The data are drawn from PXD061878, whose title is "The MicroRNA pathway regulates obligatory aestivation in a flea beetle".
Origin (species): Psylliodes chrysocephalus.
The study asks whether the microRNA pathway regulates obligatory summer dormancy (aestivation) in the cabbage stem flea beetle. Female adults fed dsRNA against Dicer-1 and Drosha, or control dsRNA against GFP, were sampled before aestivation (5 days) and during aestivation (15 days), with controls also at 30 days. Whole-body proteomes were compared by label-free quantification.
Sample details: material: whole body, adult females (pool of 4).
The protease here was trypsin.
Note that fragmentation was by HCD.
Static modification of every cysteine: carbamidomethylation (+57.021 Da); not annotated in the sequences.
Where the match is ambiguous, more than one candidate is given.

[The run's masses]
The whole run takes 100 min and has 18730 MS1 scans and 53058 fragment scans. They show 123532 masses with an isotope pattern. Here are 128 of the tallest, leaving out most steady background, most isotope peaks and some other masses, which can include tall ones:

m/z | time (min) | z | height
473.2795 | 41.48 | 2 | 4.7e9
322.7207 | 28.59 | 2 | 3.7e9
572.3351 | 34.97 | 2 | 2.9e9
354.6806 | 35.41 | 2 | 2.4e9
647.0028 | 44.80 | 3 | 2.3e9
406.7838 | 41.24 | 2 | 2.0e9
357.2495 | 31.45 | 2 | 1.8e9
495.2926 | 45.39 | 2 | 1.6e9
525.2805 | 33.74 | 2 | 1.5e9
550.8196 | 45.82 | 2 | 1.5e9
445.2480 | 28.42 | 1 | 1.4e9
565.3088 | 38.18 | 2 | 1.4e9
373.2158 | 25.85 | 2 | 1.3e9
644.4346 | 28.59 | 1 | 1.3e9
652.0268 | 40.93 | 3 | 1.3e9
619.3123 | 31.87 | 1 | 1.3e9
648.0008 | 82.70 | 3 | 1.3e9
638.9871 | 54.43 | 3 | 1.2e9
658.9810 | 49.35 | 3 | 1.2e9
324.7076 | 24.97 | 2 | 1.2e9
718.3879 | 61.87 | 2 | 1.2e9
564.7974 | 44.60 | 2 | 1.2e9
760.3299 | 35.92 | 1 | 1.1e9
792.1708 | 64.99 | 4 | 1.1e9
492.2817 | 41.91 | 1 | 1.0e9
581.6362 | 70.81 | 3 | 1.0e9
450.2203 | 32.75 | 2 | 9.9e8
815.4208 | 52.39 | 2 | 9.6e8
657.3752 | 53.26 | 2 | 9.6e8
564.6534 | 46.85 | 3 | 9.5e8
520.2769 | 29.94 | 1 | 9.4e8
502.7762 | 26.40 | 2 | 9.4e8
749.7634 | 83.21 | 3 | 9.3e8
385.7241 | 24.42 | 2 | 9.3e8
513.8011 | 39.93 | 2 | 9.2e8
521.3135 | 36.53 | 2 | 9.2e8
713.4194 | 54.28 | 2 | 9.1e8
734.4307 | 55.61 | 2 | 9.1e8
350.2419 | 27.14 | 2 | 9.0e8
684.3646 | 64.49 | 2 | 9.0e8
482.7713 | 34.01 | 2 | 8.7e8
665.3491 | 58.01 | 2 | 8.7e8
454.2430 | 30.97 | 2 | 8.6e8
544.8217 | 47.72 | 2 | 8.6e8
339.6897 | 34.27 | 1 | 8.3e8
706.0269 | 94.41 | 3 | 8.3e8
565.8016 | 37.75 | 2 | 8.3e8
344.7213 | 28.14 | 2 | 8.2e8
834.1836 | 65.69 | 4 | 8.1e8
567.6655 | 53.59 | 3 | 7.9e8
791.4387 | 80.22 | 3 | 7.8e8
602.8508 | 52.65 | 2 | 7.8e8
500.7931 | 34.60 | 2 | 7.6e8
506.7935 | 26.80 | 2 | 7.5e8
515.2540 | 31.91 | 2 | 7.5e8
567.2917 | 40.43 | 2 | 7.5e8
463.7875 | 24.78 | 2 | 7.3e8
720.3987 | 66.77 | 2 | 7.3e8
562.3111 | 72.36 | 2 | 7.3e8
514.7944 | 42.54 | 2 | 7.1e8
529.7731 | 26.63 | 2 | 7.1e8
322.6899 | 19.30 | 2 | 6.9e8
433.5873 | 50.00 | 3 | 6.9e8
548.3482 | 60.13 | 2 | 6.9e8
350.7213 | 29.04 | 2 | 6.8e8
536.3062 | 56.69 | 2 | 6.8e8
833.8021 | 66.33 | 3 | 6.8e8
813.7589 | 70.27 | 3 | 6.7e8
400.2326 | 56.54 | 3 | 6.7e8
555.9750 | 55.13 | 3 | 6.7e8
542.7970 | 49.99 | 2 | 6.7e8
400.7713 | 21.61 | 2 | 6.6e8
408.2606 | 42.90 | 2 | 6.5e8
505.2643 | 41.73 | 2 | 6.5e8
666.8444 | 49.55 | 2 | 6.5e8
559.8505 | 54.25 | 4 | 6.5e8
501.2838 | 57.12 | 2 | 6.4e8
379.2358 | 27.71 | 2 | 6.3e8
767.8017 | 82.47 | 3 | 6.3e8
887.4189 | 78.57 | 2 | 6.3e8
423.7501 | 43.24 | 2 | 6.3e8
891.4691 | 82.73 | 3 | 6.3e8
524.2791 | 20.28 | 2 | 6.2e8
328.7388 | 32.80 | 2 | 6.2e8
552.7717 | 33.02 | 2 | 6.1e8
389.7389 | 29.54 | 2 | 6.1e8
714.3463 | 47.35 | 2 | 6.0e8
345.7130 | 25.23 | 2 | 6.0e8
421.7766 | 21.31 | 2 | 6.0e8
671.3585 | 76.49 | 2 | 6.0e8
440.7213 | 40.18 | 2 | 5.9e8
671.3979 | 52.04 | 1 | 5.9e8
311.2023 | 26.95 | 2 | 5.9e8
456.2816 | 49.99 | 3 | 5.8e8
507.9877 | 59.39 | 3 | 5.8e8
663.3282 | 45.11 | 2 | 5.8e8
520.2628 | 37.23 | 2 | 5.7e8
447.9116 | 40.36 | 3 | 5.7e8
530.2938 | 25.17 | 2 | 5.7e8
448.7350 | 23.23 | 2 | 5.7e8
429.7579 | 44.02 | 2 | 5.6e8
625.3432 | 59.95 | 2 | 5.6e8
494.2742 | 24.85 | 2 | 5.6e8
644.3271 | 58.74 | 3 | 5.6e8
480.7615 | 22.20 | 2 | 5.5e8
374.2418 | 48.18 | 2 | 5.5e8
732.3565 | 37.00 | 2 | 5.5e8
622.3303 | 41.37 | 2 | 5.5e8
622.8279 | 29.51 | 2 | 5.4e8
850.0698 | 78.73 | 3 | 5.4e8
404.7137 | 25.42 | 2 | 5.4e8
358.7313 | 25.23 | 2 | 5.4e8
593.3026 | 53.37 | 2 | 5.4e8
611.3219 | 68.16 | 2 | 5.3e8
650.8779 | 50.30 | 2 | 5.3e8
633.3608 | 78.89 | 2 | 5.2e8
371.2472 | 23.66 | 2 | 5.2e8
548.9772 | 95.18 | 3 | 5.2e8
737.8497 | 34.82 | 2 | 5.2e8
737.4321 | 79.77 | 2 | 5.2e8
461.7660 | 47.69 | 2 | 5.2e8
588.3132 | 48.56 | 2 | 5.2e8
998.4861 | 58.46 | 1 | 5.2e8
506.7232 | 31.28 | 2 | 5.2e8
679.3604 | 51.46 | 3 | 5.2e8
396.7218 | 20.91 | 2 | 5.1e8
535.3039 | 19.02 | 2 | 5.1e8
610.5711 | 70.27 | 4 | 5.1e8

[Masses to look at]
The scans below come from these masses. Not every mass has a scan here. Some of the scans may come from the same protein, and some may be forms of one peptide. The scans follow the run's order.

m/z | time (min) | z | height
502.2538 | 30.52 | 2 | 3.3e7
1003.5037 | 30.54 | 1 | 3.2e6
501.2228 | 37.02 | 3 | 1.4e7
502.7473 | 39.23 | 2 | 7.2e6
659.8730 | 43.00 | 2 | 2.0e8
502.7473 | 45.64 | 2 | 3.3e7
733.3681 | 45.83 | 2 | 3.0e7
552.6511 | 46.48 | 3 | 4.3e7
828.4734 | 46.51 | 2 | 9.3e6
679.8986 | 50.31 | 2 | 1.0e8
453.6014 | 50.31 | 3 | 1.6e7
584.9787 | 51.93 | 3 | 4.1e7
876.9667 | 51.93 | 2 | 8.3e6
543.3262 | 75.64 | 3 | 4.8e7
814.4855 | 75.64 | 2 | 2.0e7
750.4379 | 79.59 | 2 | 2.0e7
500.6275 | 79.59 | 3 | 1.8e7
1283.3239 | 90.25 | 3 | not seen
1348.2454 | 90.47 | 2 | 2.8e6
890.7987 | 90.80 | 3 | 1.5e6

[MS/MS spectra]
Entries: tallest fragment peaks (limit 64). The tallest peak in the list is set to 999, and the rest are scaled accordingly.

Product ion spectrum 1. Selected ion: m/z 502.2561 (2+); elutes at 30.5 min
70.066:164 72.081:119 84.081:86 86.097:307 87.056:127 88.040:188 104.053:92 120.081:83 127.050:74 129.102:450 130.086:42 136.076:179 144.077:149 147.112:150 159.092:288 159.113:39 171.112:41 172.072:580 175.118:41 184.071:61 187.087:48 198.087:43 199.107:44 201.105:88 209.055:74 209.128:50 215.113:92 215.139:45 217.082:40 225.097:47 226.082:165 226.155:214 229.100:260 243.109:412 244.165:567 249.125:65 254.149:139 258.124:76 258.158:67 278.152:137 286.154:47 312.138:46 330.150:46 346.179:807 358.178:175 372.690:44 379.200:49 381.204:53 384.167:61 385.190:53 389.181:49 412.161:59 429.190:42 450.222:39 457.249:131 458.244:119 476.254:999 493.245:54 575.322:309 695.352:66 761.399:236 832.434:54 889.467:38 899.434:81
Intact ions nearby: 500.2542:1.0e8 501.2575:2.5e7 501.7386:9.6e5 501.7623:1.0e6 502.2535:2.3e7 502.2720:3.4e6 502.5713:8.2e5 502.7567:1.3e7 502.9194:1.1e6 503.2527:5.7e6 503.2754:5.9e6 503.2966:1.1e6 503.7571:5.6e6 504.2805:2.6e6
Assignment: NGAWVPTMK
How sure: firm, 99%
Other contenders: n/a
Fragment ions: imm P 70.07 | imm V 72.08 | imm K-17 84.08 | a1 87.06 | imm M 104.05 | y1-18 129.10 | y1-17 130.09 | a2 144.08 | y1 147.11 | imm W 159.09 | internal PT-28 171.11 | b2 172.07 | internal PT 199.11 | a3 215.11 | b3-18 225.10 | b3-17 226.08 | b3 243.11 | internal AW 258.12 | internal WV-28 258.16 | y2 278.15 | internal WV 286.15 | internal PTM-18 312.14 | internal PTM 330.15 | y6-17^2 372.69 | y3 379.20 | y6^2 381.20 | b4-17 412.16 | b4 429.19 | y4-18 458.24 | y4 476.25 | prec-18^2 493.25 | y5 575.32 | y6 761.40 | y7 832.43 | y8 889.47

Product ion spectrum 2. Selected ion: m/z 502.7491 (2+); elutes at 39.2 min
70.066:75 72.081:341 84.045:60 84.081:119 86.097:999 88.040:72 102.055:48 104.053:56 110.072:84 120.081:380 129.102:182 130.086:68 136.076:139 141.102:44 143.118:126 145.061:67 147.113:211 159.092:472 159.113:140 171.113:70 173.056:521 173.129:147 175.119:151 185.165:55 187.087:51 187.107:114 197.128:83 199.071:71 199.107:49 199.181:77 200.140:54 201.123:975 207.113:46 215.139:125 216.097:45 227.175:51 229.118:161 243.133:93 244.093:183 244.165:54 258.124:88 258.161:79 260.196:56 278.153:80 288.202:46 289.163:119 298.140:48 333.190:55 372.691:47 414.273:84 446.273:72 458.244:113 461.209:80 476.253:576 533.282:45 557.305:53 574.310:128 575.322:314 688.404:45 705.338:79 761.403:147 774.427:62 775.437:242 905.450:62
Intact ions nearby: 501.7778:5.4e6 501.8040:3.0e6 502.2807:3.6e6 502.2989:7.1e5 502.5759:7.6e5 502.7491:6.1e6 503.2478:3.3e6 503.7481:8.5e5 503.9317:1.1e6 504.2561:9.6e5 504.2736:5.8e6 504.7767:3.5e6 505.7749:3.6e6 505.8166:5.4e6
Compared with scan 1, the neutral mass is about 0.99 Da heavier. Shared peaks include scan 1's y1, y2, y4, y5 and y6. Moved by the same mass: scan 1's b2 to 173.06, b3 to 244.09.
Assignment: N(deam)GAWVPTMK
How sure: firm, 98%
Other contenders: n/a
Fragment ions: imm P 70.07 | imm V 72.08 | imm K-17 84.08 | a1 88.04 | imm M 104.05 | y1-18 129.10 | y1-17 130.09 | a2 145.06 | y1 147.11 | imm W 159.09 | b2 173.06 | a3 216.10 | b3 244.09 | y2 278.15 | y6-17^2 372.69 | y4-18 458.24 | y4 476.25 | y5 575.32 | y6 761.40

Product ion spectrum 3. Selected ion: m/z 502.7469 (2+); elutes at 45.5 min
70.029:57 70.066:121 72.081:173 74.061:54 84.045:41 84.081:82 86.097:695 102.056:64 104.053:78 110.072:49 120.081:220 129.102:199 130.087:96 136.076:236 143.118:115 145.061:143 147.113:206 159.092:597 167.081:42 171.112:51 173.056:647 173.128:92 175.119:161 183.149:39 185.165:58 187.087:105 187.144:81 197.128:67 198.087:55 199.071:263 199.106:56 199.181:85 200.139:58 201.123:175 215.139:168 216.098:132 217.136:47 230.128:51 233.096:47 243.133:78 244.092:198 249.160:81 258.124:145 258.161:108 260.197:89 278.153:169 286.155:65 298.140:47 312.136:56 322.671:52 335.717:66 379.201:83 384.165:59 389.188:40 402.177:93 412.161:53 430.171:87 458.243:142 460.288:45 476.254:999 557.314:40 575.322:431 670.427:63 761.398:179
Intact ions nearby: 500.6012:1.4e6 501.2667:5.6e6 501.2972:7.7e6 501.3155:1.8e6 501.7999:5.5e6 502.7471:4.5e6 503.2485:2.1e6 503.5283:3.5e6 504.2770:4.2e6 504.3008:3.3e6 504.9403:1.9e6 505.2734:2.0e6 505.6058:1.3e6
The same precursor as scan 2, but 6 min later. The peaks in common include that scan's b2, b3, y1, y2, y4, y5 and y6.
Assignment: N(deam)GAWVPTMK
How sure: firm, 99%
Other contenders: n/a
Fragment ions: imm P 70.07 | imm V 72.08 | imm T 74.06 | imm K-17 84.08 | imm M 104.05 | y1-18 129.10 | y1-17 130.09 | a2 145.06 | y1 147.11 | imm W 159.09 | internal PT-28 171.11 | b2 173.06 | internal VP 197.13 | internal PT 199.11 | a3 216.10 | internal AW-28 230.13 | internal TM 233.10 | b3 244.09 | internal AW 258.12 | internal WV-28 258.16 | y2 278.15 | internal WV 286.16 | y3 379.20 | a4 402.18 | b4-18 412.16 | b4 430.17 | y4-18 458.24 | y4 476.25 | y5-18 557.31 | y5 575.32 | y6 761.40

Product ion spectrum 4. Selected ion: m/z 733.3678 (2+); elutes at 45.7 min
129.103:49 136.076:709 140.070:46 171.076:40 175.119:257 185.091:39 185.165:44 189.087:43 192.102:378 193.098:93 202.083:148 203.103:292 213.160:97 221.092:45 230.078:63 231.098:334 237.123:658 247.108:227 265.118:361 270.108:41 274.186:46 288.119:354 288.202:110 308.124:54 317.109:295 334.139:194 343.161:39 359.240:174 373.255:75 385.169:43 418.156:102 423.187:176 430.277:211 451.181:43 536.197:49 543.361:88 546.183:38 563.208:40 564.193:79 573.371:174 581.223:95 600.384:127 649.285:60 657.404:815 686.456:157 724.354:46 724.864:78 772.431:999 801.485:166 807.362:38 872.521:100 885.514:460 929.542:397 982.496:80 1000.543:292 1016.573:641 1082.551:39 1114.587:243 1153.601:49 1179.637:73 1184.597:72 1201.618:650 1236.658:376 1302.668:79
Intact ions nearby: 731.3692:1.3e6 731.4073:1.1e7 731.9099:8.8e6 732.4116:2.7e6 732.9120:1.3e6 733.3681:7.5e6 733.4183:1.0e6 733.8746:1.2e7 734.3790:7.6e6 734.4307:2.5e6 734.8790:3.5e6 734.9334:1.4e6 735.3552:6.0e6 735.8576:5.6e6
Assignment: YTSNDLDGGLAALR
How sure: firm, 99%
Other contenders: n/a
Fragment ions: imm Y 136.08 | internal TS-18 171.08 | y1 175.12 | internal TS 189.09 | internal SN 202.08 | internal ND 230.08 | a2 237.12 | b2-18 247.11 | b2 265.12 | y2 288.20 | internal SND 317.11 | b3-18 334.14 | internal NDL 343.16 | y3 359.24 | internal TSND 418.16 | y4 430.28 | y5 543.36 | b5-18 563.21 | b5-17 564.19 | b5 581.22 | y6 600.38 | y7 657.40 | y8 772.43 | y9 885.51 | y10 1000.54 | y11 1114.59 | y12-17 1184.60 | y12 1201.62 | y13 1302.67
Likely co-fragmented peptide: TEGYSGADISIVVR [z=2] - b2 231.10 | y2 274.19 | b3 288.12 | y3 373.26 | b4 451.18 | y5 573.37 | y6 686.46 | y7 801.49 | y8 872.52 | y9 929.54 | y10 1016.57 | y11 1179.64 | y12 1236.66

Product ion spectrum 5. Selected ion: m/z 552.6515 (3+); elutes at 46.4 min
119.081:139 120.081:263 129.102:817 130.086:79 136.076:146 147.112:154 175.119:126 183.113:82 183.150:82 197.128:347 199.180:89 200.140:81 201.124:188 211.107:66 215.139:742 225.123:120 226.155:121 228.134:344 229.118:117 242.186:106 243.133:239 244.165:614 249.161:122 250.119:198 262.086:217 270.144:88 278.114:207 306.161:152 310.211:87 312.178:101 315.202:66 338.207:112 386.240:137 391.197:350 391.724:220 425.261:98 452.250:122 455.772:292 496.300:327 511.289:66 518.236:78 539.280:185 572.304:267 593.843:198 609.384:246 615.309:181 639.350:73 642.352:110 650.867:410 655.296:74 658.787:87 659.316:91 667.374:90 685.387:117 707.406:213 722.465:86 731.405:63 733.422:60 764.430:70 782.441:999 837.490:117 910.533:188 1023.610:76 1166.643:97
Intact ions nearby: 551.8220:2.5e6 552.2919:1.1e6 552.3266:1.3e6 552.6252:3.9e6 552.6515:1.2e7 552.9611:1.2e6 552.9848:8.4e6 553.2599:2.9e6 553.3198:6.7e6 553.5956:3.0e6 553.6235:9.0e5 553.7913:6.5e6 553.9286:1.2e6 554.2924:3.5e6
Assignment: ELINYLKPIGEAAPK
How sure: firm, 99%
Other contenders: n/a
Fragment ions: y1-18 129.10 | y1-17 130.09 | imm Y 136.08 | y1 147.11 | internal IN-28 200.14 | a2 215.14 | b2-18 225.12 | y2-18 226.16 | internal IN 228.13 | internal LK 242.19 | b2 243.13 | y2 244.17 | internal NY-28 250.12 | internal NY 278.11 | y3 315.20 | b3-18 338.21 | y4 386.24 | internal INY 391.20 | y8^2 391.72 | b4-18 452.25 | y9^2 455.77 | internal PIGEAA 539.28 | y6 572.30 | y11^2 593.84 | b5-18 615.31 | y12-17^2 642.35 | y12^2 650.87 | y7-18 667.37 | y7 685.39 | y13^2 707.41 | y8-18 764.43 | y8 782.44 | y9 910.53 | y10 1023.61

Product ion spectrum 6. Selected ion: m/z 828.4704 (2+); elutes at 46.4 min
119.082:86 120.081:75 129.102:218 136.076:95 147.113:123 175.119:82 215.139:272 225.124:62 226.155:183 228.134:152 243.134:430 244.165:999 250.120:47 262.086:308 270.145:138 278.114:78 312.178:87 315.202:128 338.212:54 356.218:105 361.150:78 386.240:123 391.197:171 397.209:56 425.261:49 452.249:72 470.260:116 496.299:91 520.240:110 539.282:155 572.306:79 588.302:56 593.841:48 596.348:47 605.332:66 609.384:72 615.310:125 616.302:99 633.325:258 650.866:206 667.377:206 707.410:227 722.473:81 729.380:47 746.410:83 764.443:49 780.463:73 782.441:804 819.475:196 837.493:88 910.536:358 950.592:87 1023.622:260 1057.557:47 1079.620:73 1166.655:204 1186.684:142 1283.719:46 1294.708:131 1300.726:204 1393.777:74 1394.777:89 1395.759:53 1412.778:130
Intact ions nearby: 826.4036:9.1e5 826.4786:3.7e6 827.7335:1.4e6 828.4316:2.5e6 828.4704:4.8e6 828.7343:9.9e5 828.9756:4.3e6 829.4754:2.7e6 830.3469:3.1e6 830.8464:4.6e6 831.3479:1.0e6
The same neutral mass as scan 5, in a different charge state and at about the same time. Shared peaks include scan 5's y4, y6, y8, y9, y10, y11^2, y12^2 and y13^2.
Assignment: ELINYLKPIGEAAPK
How sure: firm, 99%
Other contenders: n/a
Fragment ions: y1-18 129.10 | imm Y 136.08 | y1 147.11 | a2 215.14 | b2-18 225.12 | y2-18 226.16 | internal IN 228.13 | b2 243.13 | y2 244.17 | internal NY-28 250.12 | internal NY 278.11 | y3 315.20 | b3 356.22 | y4 386.24 | internal INY 391.20 | internal PIGE 397.21 | b4-18 452.25 | b4 470.26 | internal PIGEAA 539.28 | y6 572.31 | y11^2 593.84 | a5 605.33 | b5-18 615.31 | b5-17 616.30 | b5 633.33 | y12^2 650.87 | y7-18 667.38 | y13^2 707.41 | b6-17 729.38 | b6 746.41 | y8 782.44 | y9 910.54 | y10 1023.62 | y11 1186.68 | y12 1300.73 | b13-18 1394.78 | b13-17 1395.76 | b13 1412.78

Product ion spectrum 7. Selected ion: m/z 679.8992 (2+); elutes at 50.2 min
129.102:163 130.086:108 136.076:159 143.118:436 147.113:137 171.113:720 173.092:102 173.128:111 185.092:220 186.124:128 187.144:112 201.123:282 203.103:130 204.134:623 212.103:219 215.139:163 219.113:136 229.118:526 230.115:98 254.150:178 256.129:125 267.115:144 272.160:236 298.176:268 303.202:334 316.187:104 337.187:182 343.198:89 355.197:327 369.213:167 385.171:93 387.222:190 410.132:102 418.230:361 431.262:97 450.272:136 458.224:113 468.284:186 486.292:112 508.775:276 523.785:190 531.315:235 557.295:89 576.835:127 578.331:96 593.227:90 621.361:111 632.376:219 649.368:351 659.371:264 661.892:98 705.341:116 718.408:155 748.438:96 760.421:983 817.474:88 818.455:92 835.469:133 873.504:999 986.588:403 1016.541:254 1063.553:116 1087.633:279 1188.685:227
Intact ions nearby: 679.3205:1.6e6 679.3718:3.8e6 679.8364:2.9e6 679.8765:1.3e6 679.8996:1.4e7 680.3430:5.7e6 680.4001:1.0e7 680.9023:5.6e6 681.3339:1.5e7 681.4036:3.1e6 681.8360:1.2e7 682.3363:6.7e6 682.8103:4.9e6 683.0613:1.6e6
Assignment: VATTLLTQIDVGK
How sure: firm, 99%
Other contenders: n/a
Fragment ions: y1-18 129.10 | y1-17 130.09 | a2 143.12 | y1 147.11 | b2 171.11 | internal AT 173.09 | internal TT-18 185.09 | y2-18 186.12 | internal TL-28 187.14 | internal ID-28 201.12 | internal TT 203.10 | y2 204.13 | internal TQ-18 212.10 | internal TL 215.14 | internal ID 229.12 | internal TQ 230.12 | b3-18 254.15 | b3 272.16 | internal TTL-18 298.18 | y3 303.20 | internal TTL 316.19 | internal LTQ 343.20 | b4-18 355.20 | internal ATTL 387.22 | y4 418.23 | internal TQID 458.22 | b5-18 468.28 | b5 486.29 | y5 531.32 | y12-18^2 621.36 | y6 659.37 | y7 760.42 | y8 873.50 | y9 986.59 | y10 1087.63 | y11 1188.69

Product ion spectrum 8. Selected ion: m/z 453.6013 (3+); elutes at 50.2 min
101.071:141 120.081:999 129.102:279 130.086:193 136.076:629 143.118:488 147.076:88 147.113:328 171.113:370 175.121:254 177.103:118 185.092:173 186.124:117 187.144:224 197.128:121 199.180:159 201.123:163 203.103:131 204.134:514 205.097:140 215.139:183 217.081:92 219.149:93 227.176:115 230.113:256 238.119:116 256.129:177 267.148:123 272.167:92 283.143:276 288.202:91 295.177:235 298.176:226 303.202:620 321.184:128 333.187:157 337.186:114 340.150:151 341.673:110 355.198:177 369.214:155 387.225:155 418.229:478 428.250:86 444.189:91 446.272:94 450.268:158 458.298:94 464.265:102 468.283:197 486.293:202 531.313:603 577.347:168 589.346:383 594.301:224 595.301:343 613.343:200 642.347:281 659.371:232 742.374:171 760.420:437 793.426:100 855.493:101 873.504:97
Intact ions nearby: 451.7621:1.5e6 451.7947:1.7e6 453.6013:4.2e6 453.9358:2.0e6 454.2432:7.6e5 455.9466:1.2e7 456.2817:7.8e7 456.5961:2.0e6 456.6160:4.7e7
Same neutral mass as scan 7, in a different charge state and at about the same time. The peaks in common include scan 7's y1, y2, y3, y4, y5, y6, y7 and y8.
Assignment: VATTLLTQIDVGK
How sure: firm, 99%
Other contenders: n/a
Fragment ions: imm Q 101.07 | y1-18 129.10 | y1-17 130.09 | a2 143.12 | y1 147.11 | b2 171.11 | y2-18 186.12 | y2 204.13 | y3 303.20 | y6-18^2 321.18 | b4-18 355.20 | internal ATTL 387.23 | y4 418.23 | y8-18^2 428.25 | a5 458.30 | b5-18 468.28 | b5 486.29 | y5 531.31 | y6-17 642.35 | y6 659.37 | y7 760.42 | y8-18 855.49 | y8 873.50

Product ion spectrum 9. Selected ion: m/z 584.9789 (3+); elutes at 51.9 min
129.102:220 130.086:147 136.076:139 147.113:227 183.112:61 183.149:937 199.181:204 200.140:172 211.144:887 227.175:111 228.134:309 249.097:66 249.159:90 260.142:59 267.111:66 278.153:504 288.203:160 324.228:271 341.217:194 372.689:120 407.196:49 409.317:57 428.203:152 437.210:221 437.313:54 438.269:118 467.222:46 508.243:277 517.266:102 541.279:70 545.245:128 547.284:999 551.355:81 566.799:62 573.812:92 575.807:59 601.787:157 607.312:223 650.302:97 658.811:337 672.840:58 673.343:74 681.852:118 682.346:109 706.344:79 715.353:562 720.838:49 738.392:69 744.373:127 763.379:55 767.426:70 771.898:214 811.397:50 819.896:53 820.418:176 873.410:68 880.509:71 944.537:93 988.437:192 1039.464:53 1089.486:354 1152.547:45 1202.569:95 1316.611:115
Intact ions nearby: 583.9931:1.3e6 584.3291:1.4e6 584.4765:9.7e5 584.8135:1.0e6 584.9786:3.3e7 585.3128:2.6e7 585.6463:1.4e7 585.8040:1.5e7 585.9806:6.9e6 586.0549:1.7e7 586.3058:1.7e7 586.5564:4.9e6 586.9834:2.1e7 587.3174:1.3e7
Assignment: LPLLNLTDEHVTEMK
How sure: firm, 99%
Other contenders: n/a
Fragment ions: y1-18 129.10 | y1-17 130.09 | y1 147.11 | a2 183.15 | internal LL-28 199.18 | internal LN-28 200.14 | b2 211.14 | internal LL 227.18 | internal LN 228.13 | internal EH-18 249.10 | y2-18 260.14 | internal EH 267.11 | y2 278.15 | b3 324.23 | internal LLN 341.22 | y6^2 372.69 | y3 407.20 | a4 409.32 | y7-18^2 428.20 | y7^2 437.21 | b4 437.31 | internal PLLN 438.27 | internal EHVT 467.22 | y4 508.24 | y9^2 545.25 | y14^3 547.28 | b5 551.36 | b10^2 573.81 | y10^2 601.79 | y5 607.31 | y11-17^2 650.30 | y11^2 658.81 | y12-18^2 706.34 | y12^2 715.35 | b13^2 738.39 | y6 744.37 | y13-17^2 763.38 | y13^2 771.90 | y14^2 820.42 | y7 873.41 | b8 880.51 | y8 988.44 | y9 1089.49 | y10 1202.57 | y11 1316.61

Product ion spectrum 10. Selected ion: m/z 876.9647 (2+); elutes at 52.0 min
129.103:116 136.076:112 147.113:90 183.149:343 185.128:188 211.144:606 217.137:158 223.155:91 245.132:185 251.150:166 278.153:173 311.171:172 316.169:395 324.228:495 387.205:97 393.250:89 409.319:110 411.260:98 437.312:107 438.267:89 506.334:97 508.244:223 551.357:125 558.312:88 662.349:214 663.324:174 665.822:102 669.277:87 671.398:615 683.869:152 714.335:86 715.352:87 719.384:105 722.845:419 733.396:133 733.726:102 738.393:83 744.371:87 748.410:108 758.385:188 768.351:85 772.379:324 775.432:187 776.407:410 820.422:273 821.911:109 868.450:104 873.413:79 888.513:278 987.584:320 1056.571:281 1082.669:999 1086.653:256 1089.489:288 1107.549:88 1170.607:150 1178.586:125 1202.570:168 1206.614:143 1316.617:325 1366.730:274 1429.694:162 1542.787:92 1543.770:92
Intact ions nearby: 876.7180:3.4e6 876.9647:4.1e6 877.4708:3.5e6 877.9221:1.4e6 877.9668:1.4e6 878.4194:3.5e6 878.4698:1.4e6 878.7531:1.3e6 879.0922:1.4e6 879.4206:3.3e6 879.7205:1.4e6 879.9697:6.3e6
The same neutral mass as scan 9, in a different charge state and at about the same time. The peaks in common include scan 9's y4, y6, y7, y9, y10, y11, y12^2 and y14^2.
Assignment: LPLLNLTDEHVTEMK
How sure: firm, 99%
Other contenders: n/a
Fragment ions: y1-18 129.10 | y1 147.11 | a2 183.15 | b2 211.14 | y2 278.15 | b3 324.23 | a4 409.32 | b4 437.31 | y4 508.24 | b5 551.36 | y12^2 715.35 | b13^2 738.39 | y6 744.37 | y14^2 820.42 | prec-17^2 868.45 | y7 873.41 | y9 1089.49 | y10 1202.57 | y11 1316.62 | y12 1429.69 | y13 1542.79

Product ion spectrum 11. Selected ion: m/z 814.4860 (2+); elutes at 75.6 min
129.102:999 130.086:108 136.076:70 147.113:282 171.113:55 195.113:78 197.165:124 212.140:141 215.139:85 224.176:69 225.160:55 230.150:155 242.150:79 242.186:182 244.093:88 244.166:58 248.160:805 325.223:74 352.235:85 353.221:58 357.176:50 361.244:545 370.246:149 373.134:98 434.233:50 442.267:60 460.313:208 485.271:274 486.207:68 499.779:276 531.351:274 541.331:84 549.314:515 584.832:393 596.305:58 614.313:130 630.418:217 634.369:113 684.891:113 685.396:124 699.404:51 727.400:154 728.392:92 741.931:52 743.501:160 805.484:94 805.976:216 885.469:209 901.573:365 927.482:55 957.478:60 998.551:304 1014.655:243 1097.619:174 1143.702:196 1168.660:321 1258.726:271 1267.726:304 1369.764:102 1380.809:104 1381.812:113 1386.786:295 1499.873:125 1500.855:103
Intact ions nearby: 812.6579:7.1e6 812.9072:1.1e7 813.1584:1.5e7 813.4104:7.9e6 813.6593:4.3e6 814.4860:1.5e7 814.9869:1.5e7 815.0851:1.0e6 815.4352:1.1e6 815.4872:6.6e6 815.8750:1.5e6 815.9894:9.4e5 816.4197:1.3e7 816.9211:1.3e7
Assignment: KIQDELSAIVAVITK
How sure: firm, 99%
Other contenders: n/a
Fragment ions: y1-18 129.10 | y1-17 130.09 | y1 147.11 | internal VA 171.11 | internal IT 215.14 | b2-18 224.18 | b2-17 225.16 | y2-18 230.15 | internal IQ 242.15 | b2 242.19 | internal QD 244.09 | y2 248.16 | b3-18 352.24 | b3-17 353.22 | internal IQD 357.18 | y3 361.24 | b3 370.25 | internal QDE 373.13 | b8-18^2 434.23 | y4 460.31 | b4 485.27 | b9^2 499.78 | y5 531.35 | b10^2 549.31 | b11^2 584.83 | b5-18 596.31 | b5 614.31 | y6 630.42 | b12^2 634.37 | y13-18^2 684.89 | y13-18^2 iso1 685.40 | a6 699.40 | b6 727.40 | y14-17^2 741.93 | y7 743.50 | prec-18^2 805.48 | prec-17^2 805.98 | b8 885.47 | y9 901.57 | b9 998.55 | y10 1014.66 | b10 1097.62 | y11 1143.70 | b11 1168.66 | y12 1258.73 | b12 1267.73 | y13-17 1369.76 | b13 1380.81 | b13 iso1 1381.81 | y13 1386.79 | y14 1499.87

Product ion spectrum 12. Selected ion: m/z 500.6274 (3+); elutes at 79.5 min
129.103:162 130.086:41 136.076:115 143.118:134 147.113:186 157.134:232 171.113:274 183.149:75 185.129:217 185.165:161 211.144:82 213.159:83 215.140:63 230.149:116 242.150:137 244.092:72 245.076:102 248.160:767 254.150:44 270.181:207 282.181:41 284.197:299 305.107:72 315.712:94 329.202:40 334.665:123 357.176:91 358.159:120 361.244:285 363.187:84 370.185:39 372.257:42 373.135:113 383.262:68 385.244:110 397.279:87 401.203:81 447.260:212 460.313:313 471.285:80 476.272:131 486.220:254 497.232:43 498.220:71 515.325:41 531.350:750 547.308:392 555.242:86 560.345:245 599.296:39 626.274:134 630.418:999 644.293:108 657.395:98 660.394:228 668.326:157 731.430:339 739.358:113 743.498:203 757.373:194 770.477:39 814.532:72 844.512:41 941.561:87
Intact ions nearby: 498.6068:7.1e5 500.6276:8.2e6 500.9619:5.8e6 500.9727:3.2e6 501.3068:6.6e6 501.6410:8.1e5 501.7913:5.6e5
Relative to scan 11, this peptide measures about 128.10 Da lighter. Shared peaks include scan 11's y1, y2, y3, y4, y5, y6 and y7. Shifted by that mass: that scan's b3 to 242.15 (b2 here), b4 to 357.18 (b3 here), b5 to 486.22 (b4 here), b8 to 757.37 (b7 here).
Assignment: IQDELSAIVAVITK
How sure: firm, 99%
Other contenders: n/a
Fragment ions: y1-18 129.10 | y1-17 130.09 | y1 147.11 | internal AI-28 157.13 | internal AI 185.13 | internal IV-28 185.17 | internal IV 213.16 | internal IT 215.14 | y2-18 230.15 | b2 242.15 | internal QD 244.09 | internal DE 245.08 | y2 248.16 | internal VAV 270.18 | y6^2 315.71 | b3 357.18 | internal DEL 358.16 | y3 361.24 | y7^2 372.26 | internal QDE 373.14 | internal IVAV 383.26 | internal LSAI 385.24 | internal ELSA 401.20 | y4 460.31 | b4 486.22 | y5 531.35 | y6 630.42 | b6-18 668.33 | b7-18 739.36 | y7 743.50 | b7 757.37 | y8 814.53
Likely co-fragmented peptide: IGIIYPLAIALDTK [z=3] - b2 171.11 | b3 284.20 | y3 363.19 | b4 397.28 | y4 476.27 | y5 547.31 | b5 560.35 | b6 657.40 | y6 660.39 | y7 731.43 | b7 770.48 | y8 844.51 | y9 941.56

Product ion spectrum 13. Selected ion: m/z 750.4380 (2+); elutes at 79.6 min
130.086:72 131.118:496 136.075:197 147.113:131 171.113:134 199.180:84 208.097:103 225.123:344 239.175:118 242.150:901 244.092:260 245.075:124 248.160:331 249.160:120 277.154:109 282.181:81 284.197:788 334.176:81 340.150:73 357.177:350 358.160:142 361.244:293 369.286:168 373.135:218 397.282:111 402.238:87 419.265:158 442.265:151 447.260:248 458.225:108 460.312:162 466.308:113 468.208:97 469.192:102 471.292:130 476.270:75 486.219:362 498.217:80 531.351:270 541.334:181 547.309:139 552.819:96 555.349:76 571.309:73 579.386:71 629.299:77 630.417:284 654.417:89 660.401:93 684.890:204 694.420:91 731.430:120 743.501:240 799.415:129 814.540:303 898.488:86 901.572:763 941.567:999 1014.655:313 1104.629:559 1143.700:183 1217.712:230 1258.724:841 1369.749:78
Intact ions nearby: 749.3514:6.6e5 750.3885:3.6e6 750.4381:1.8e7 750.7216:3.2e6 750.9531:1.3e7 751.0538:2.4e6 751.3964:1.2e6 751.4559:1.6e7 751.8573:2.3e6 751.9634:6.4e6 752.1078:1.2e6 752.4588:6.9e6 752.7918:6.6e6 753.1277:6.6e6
The same neutral mass as scan 12, at another charge and at about the same time. The peaks in common include that scan's y1, y2, y3, y4, y5, y6, y7 and y8.
Assignment: IQDELSAIVAVITK
How sure: firm, 99%
Other contenders: n/a
Fragment ions: y1-17 130.09 | y1 147.11 | b2-17 225.12 | b2 242.15 | internal QD 244.09 | internal DE 245.08 | y2 248.16 | b3-17 340.15 | b3 357.18 | internal DEL 358.16 | y3 361.24 | internal QDE 373.14 | a4 458.23 | y4 460.31 | b4-18 468.21 | b4-17 469.19 | b4 486.22 | y5 531.35 | y6 630.42 | y13-18^2 684.89 | y7 743.50 | y8 814.54 | y9 901.57 | y10 1014.66 | y11 1143.70 | y12 1258.72 | y13-17 1369.75
Likely co-fragmented peptide: IGIIYPLAIALDTK [z=2] - b2 171.11 | b3 284.20 | b4 397.28 | y4 476.27 | y5 547.31 | y7 731.43 | y9 941.57 | y10 1104.63 | y11 1217.71

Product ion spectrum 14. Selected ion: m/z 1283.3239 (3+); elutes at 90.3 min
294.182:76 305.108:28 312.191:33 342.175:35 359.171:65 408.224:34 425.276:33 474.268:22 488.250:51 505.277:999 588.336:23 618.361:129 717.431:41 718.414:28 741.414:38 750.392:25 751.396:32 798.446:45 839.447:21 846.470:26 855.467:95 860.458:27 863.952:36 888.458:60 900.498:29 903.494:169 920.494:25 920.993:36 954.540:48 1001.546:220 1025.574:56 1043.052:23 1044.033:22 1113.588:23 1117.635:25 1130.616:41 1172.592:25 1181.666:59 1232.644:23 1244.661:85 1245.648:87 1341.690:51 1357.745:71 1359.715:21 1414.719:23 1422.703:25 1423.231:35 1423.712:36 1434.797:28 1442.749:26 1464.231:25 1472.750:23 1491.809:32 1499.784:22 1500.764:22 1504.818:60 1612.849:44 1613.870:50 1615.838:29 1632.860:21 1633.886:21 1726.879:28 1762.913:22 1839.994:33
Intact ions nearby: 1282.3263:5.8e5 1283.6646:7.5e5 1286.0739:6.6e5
Assignment: TPLLYYHIPGWTGININ(deam)MEQFLNQVGEVIPNFK with an M+1 precursor
How sure: tentative, 50%
Other contenders: TPLLYYHIPGWTGININMEQ(deam)FLNQVGEVIPNFK with an M+1 precursor (speculative, 20%); TPLLYYHIPGWTGININMEQFLNQVGEVIPNFK with an M+2 precursor (speculative, 15%)
Fragment ions, assuming the first: y2 294.18 | b3 312.19 | internal NQV 342.18 | internal PNF 359.17 | y3 408.22 | b4 425.28 | y4-17 488.25 | y4 505.28 | b5 588.34 | y5 618.36 | y6 717.43 | b13^2 750.39 | b6 751.40 | y7 846.47 | b15^2 863.95 | b7 888.46 | y8 903.49 | b16^2 920.49 | b16^2 iso1 920.99 | b8 1001.55 | y10-17 1113.59 | y10 1130.62 | y11 1244.66 | b11 1341.69 | y12 1357.75 | y25^2 1423.71 | b12 1442.75 | b25-17^2 1464.23 | b25^2 1472.75 | b13 1499.78 | y13 1504.82 | b14 1612.85 | y14-17 1615.84 | y14 1632.86 | b15 1726.88 | b16 1839.99

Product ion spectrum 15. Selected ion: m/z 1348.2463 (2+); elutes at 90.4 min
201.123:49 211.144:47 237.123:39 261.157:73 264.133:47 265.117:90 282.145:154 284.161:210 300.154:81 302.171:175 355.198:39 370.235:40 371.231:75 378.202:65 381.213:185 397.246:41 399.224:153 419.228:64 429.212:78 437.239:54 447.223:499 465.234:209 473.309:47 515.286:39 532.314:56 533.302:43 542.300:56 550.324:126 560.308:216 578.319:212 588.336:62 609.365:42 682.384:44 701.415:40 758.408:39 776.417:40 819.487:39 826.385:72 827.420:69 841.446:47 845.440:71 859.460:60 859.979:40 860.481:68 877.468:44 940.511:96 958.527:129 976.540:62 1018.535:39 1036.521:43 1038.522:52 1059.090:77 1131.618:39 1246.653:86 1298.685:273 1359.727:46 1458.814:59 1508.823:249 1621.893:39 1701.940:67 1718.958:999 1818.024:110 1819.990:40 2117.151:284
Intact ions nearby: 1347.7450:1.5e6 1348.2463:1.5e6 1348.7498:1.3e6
Assignment: SLTYLPTTVPLPIPEEELLDLVNK with an M+1 precursor
How sure: firm, 99%
Other contenders: n/a
Fragment ions: b2 201.12 | internal LP 211.14 | internal TY-28 237.12 | y2 261.16 | internal TY 265.12 | internal PTT-18 282.15 | b3-18 284.16 | internal PTT 300.15 | b3 302.17 | internal LTY 378.20 | internal PTTV 399.22 | a4 437.24 | b4-18 447.22 | b4 465.23 | y4 473.31 | a5 550.32 | b5-18 560.31 | b5 578.32 | y5 588.34 | internal PTTVPL 609.37 | y6 701.42 | b7-18 758.41 | b7 776.42 | b8-18 859.46 | y15^2 859.98 | y15^2 iso1 860.48 | b8 877.47 | b9-18 958.53 | b9 976.54 | y19^2 1059.09 | y11 1298.69 | y13 1508.82 | y14 1621.89 | y15-17 1701.94 | y15 1718.96 | y16 1818.02

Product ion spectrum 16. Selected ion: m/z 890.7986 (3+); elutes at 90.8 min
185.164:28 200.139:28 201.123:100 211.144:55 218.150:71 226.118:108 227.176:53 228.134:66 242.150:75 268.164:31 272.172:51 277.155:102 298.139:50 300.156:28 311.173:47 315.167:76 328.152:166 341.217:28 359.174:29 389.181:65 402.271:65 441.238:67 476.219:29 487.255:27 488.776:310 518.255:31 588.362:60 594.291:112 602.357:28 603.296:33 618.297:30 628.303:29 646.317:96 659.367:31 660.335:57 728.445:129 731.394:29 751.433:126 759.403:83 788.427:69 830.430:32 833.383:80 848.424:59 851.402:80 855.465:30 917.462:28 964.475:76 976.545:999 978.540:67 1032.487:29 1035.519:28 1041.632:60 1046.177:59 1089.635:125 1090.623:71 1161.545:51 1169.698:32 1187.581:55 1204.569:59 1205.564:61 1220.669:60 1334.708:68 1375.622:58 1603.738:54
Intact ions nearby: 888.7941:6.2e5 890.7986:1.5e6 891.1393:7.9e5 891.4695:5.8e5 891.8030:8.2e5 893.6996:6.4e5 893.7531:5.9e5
Assignment: LSMGFDSIIATSLNMLPQYSVAIAK
How sure: firm, 99%
Other contenders: n/a
Fragment ions: y2-18 200.14 | b2 201.12 | internal LP 211.14 | y2 218.15 | internal PQ 226.12 | internal II 227.18 | internal LN 228.13 | internal SLN 315.17 | internal LNM 359.17 | b4 389.18 | y4 402.27 | y9^2 488.78 | internal PQYSVA 646.32 | y7 751.43 | y14-17^2 759.40 | b8-18 833.38 | b8 851.40 | b9 964.48 | y9 976.55 | b10 1035.52 | y10 1089.64 | y11 1220.67 | y12 1334.71

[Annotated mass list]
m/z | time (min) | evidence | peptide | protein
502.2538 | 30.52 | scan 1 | NGAWVPTMK | N-acetylneuraminate lyase (A0A9P0CSU4)
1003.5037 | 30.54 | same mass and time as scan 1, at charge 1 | NGAWVPTMK | N-acetylneuraminate lyase (A0A9P0CSU4)
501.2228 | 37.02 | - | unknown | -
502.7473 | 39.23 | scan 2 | N(deam)GAWVPTMK | N-acetylneuraminate lyase (A0A9P0CSU4)
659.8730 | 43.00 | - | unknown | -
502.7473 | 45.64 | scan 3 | N(deam)GAWVPTMK | N-acetylneuraminate lyase (A0A9P0CSU4)
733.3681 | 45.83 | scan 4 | YTSNDLDGGLAALR | N-acetylneuraminate lyase (A0A9P0CSU4)
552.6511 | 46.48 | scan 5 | ELINYLKPIGEAAPK | N-acetylneuraminate lyase (A0A9P0CSU4)
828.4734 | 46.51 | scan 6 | ELINYLKPIGEAAPK | N-acetylneuraminate lyase (A0A9P0CSU4)
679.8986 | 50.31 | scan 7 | VATTLLTQIDVGK | N-acetylneuraminate lyase (A0A9P0CSU4)
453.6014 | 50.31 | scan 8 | VATTLLTQIDVGK | N-acetylneuraminate lyase (A0A9P0CSU4)
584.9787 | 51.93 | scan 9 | LPLLNLTDEHVTEMK | N-acetylneuraminate lyase (A0A9P0CSU4)
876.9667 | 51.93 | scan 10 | LPLLNLTDEHVTEMK | N-acetylneuraminate lyase (A0A9P0CSU4)
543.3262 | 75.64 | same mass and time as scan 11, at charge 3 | KIQDELSAIVAVITK | N-acetylneuraminate lyase (A0A9P0CSU4)
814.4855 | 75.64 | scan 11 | KIQDELSAIVAVITK | N-acetylneuraminate lyase (A0A9P0CSU4)
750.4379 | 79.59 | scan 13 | IQDELSAIVAVITK | N-acetylneuraminate lyase (A0A9P0CSU4)
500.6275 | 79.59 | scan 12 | IQDELSAIVAVITK | N-acetylneuraminate lyase (A0A9P0CSU4)
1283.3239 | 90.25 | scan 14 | TPLLYYHIPGWTGININ(deam)MEQFLNQVGEVIPNFK with an M+1 precursor (uncertain) | N-acetylneuraminate lyase (A0A9P0CSU4)
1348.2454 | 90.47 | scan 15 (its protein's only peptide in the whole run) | SLTYLPTTVPLPIPEEELLDLVNK with an M+1 precursor | Glutathione synthetase (A0A9P0CU74) (rests on one peptide)
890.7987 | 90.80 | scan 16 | LSMGFDSIIATSLNMLPQYSVAIAK | N-acetylneuraminate lyase (A0A9P0CSU4)

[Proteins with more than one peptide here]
- Scans 1, 2, 3, 4, 5, 6, 7, 8, 9, 10, 11, 12, 13, 14 and 16: 9 peptides of N-acetylneuraminate lyase (PSYICH_LOCUS7811, A0A9P0CSU4). These scans cover residues 120-167, 171-184, 204-228, 240-276 and 279-293 of its 302 residues.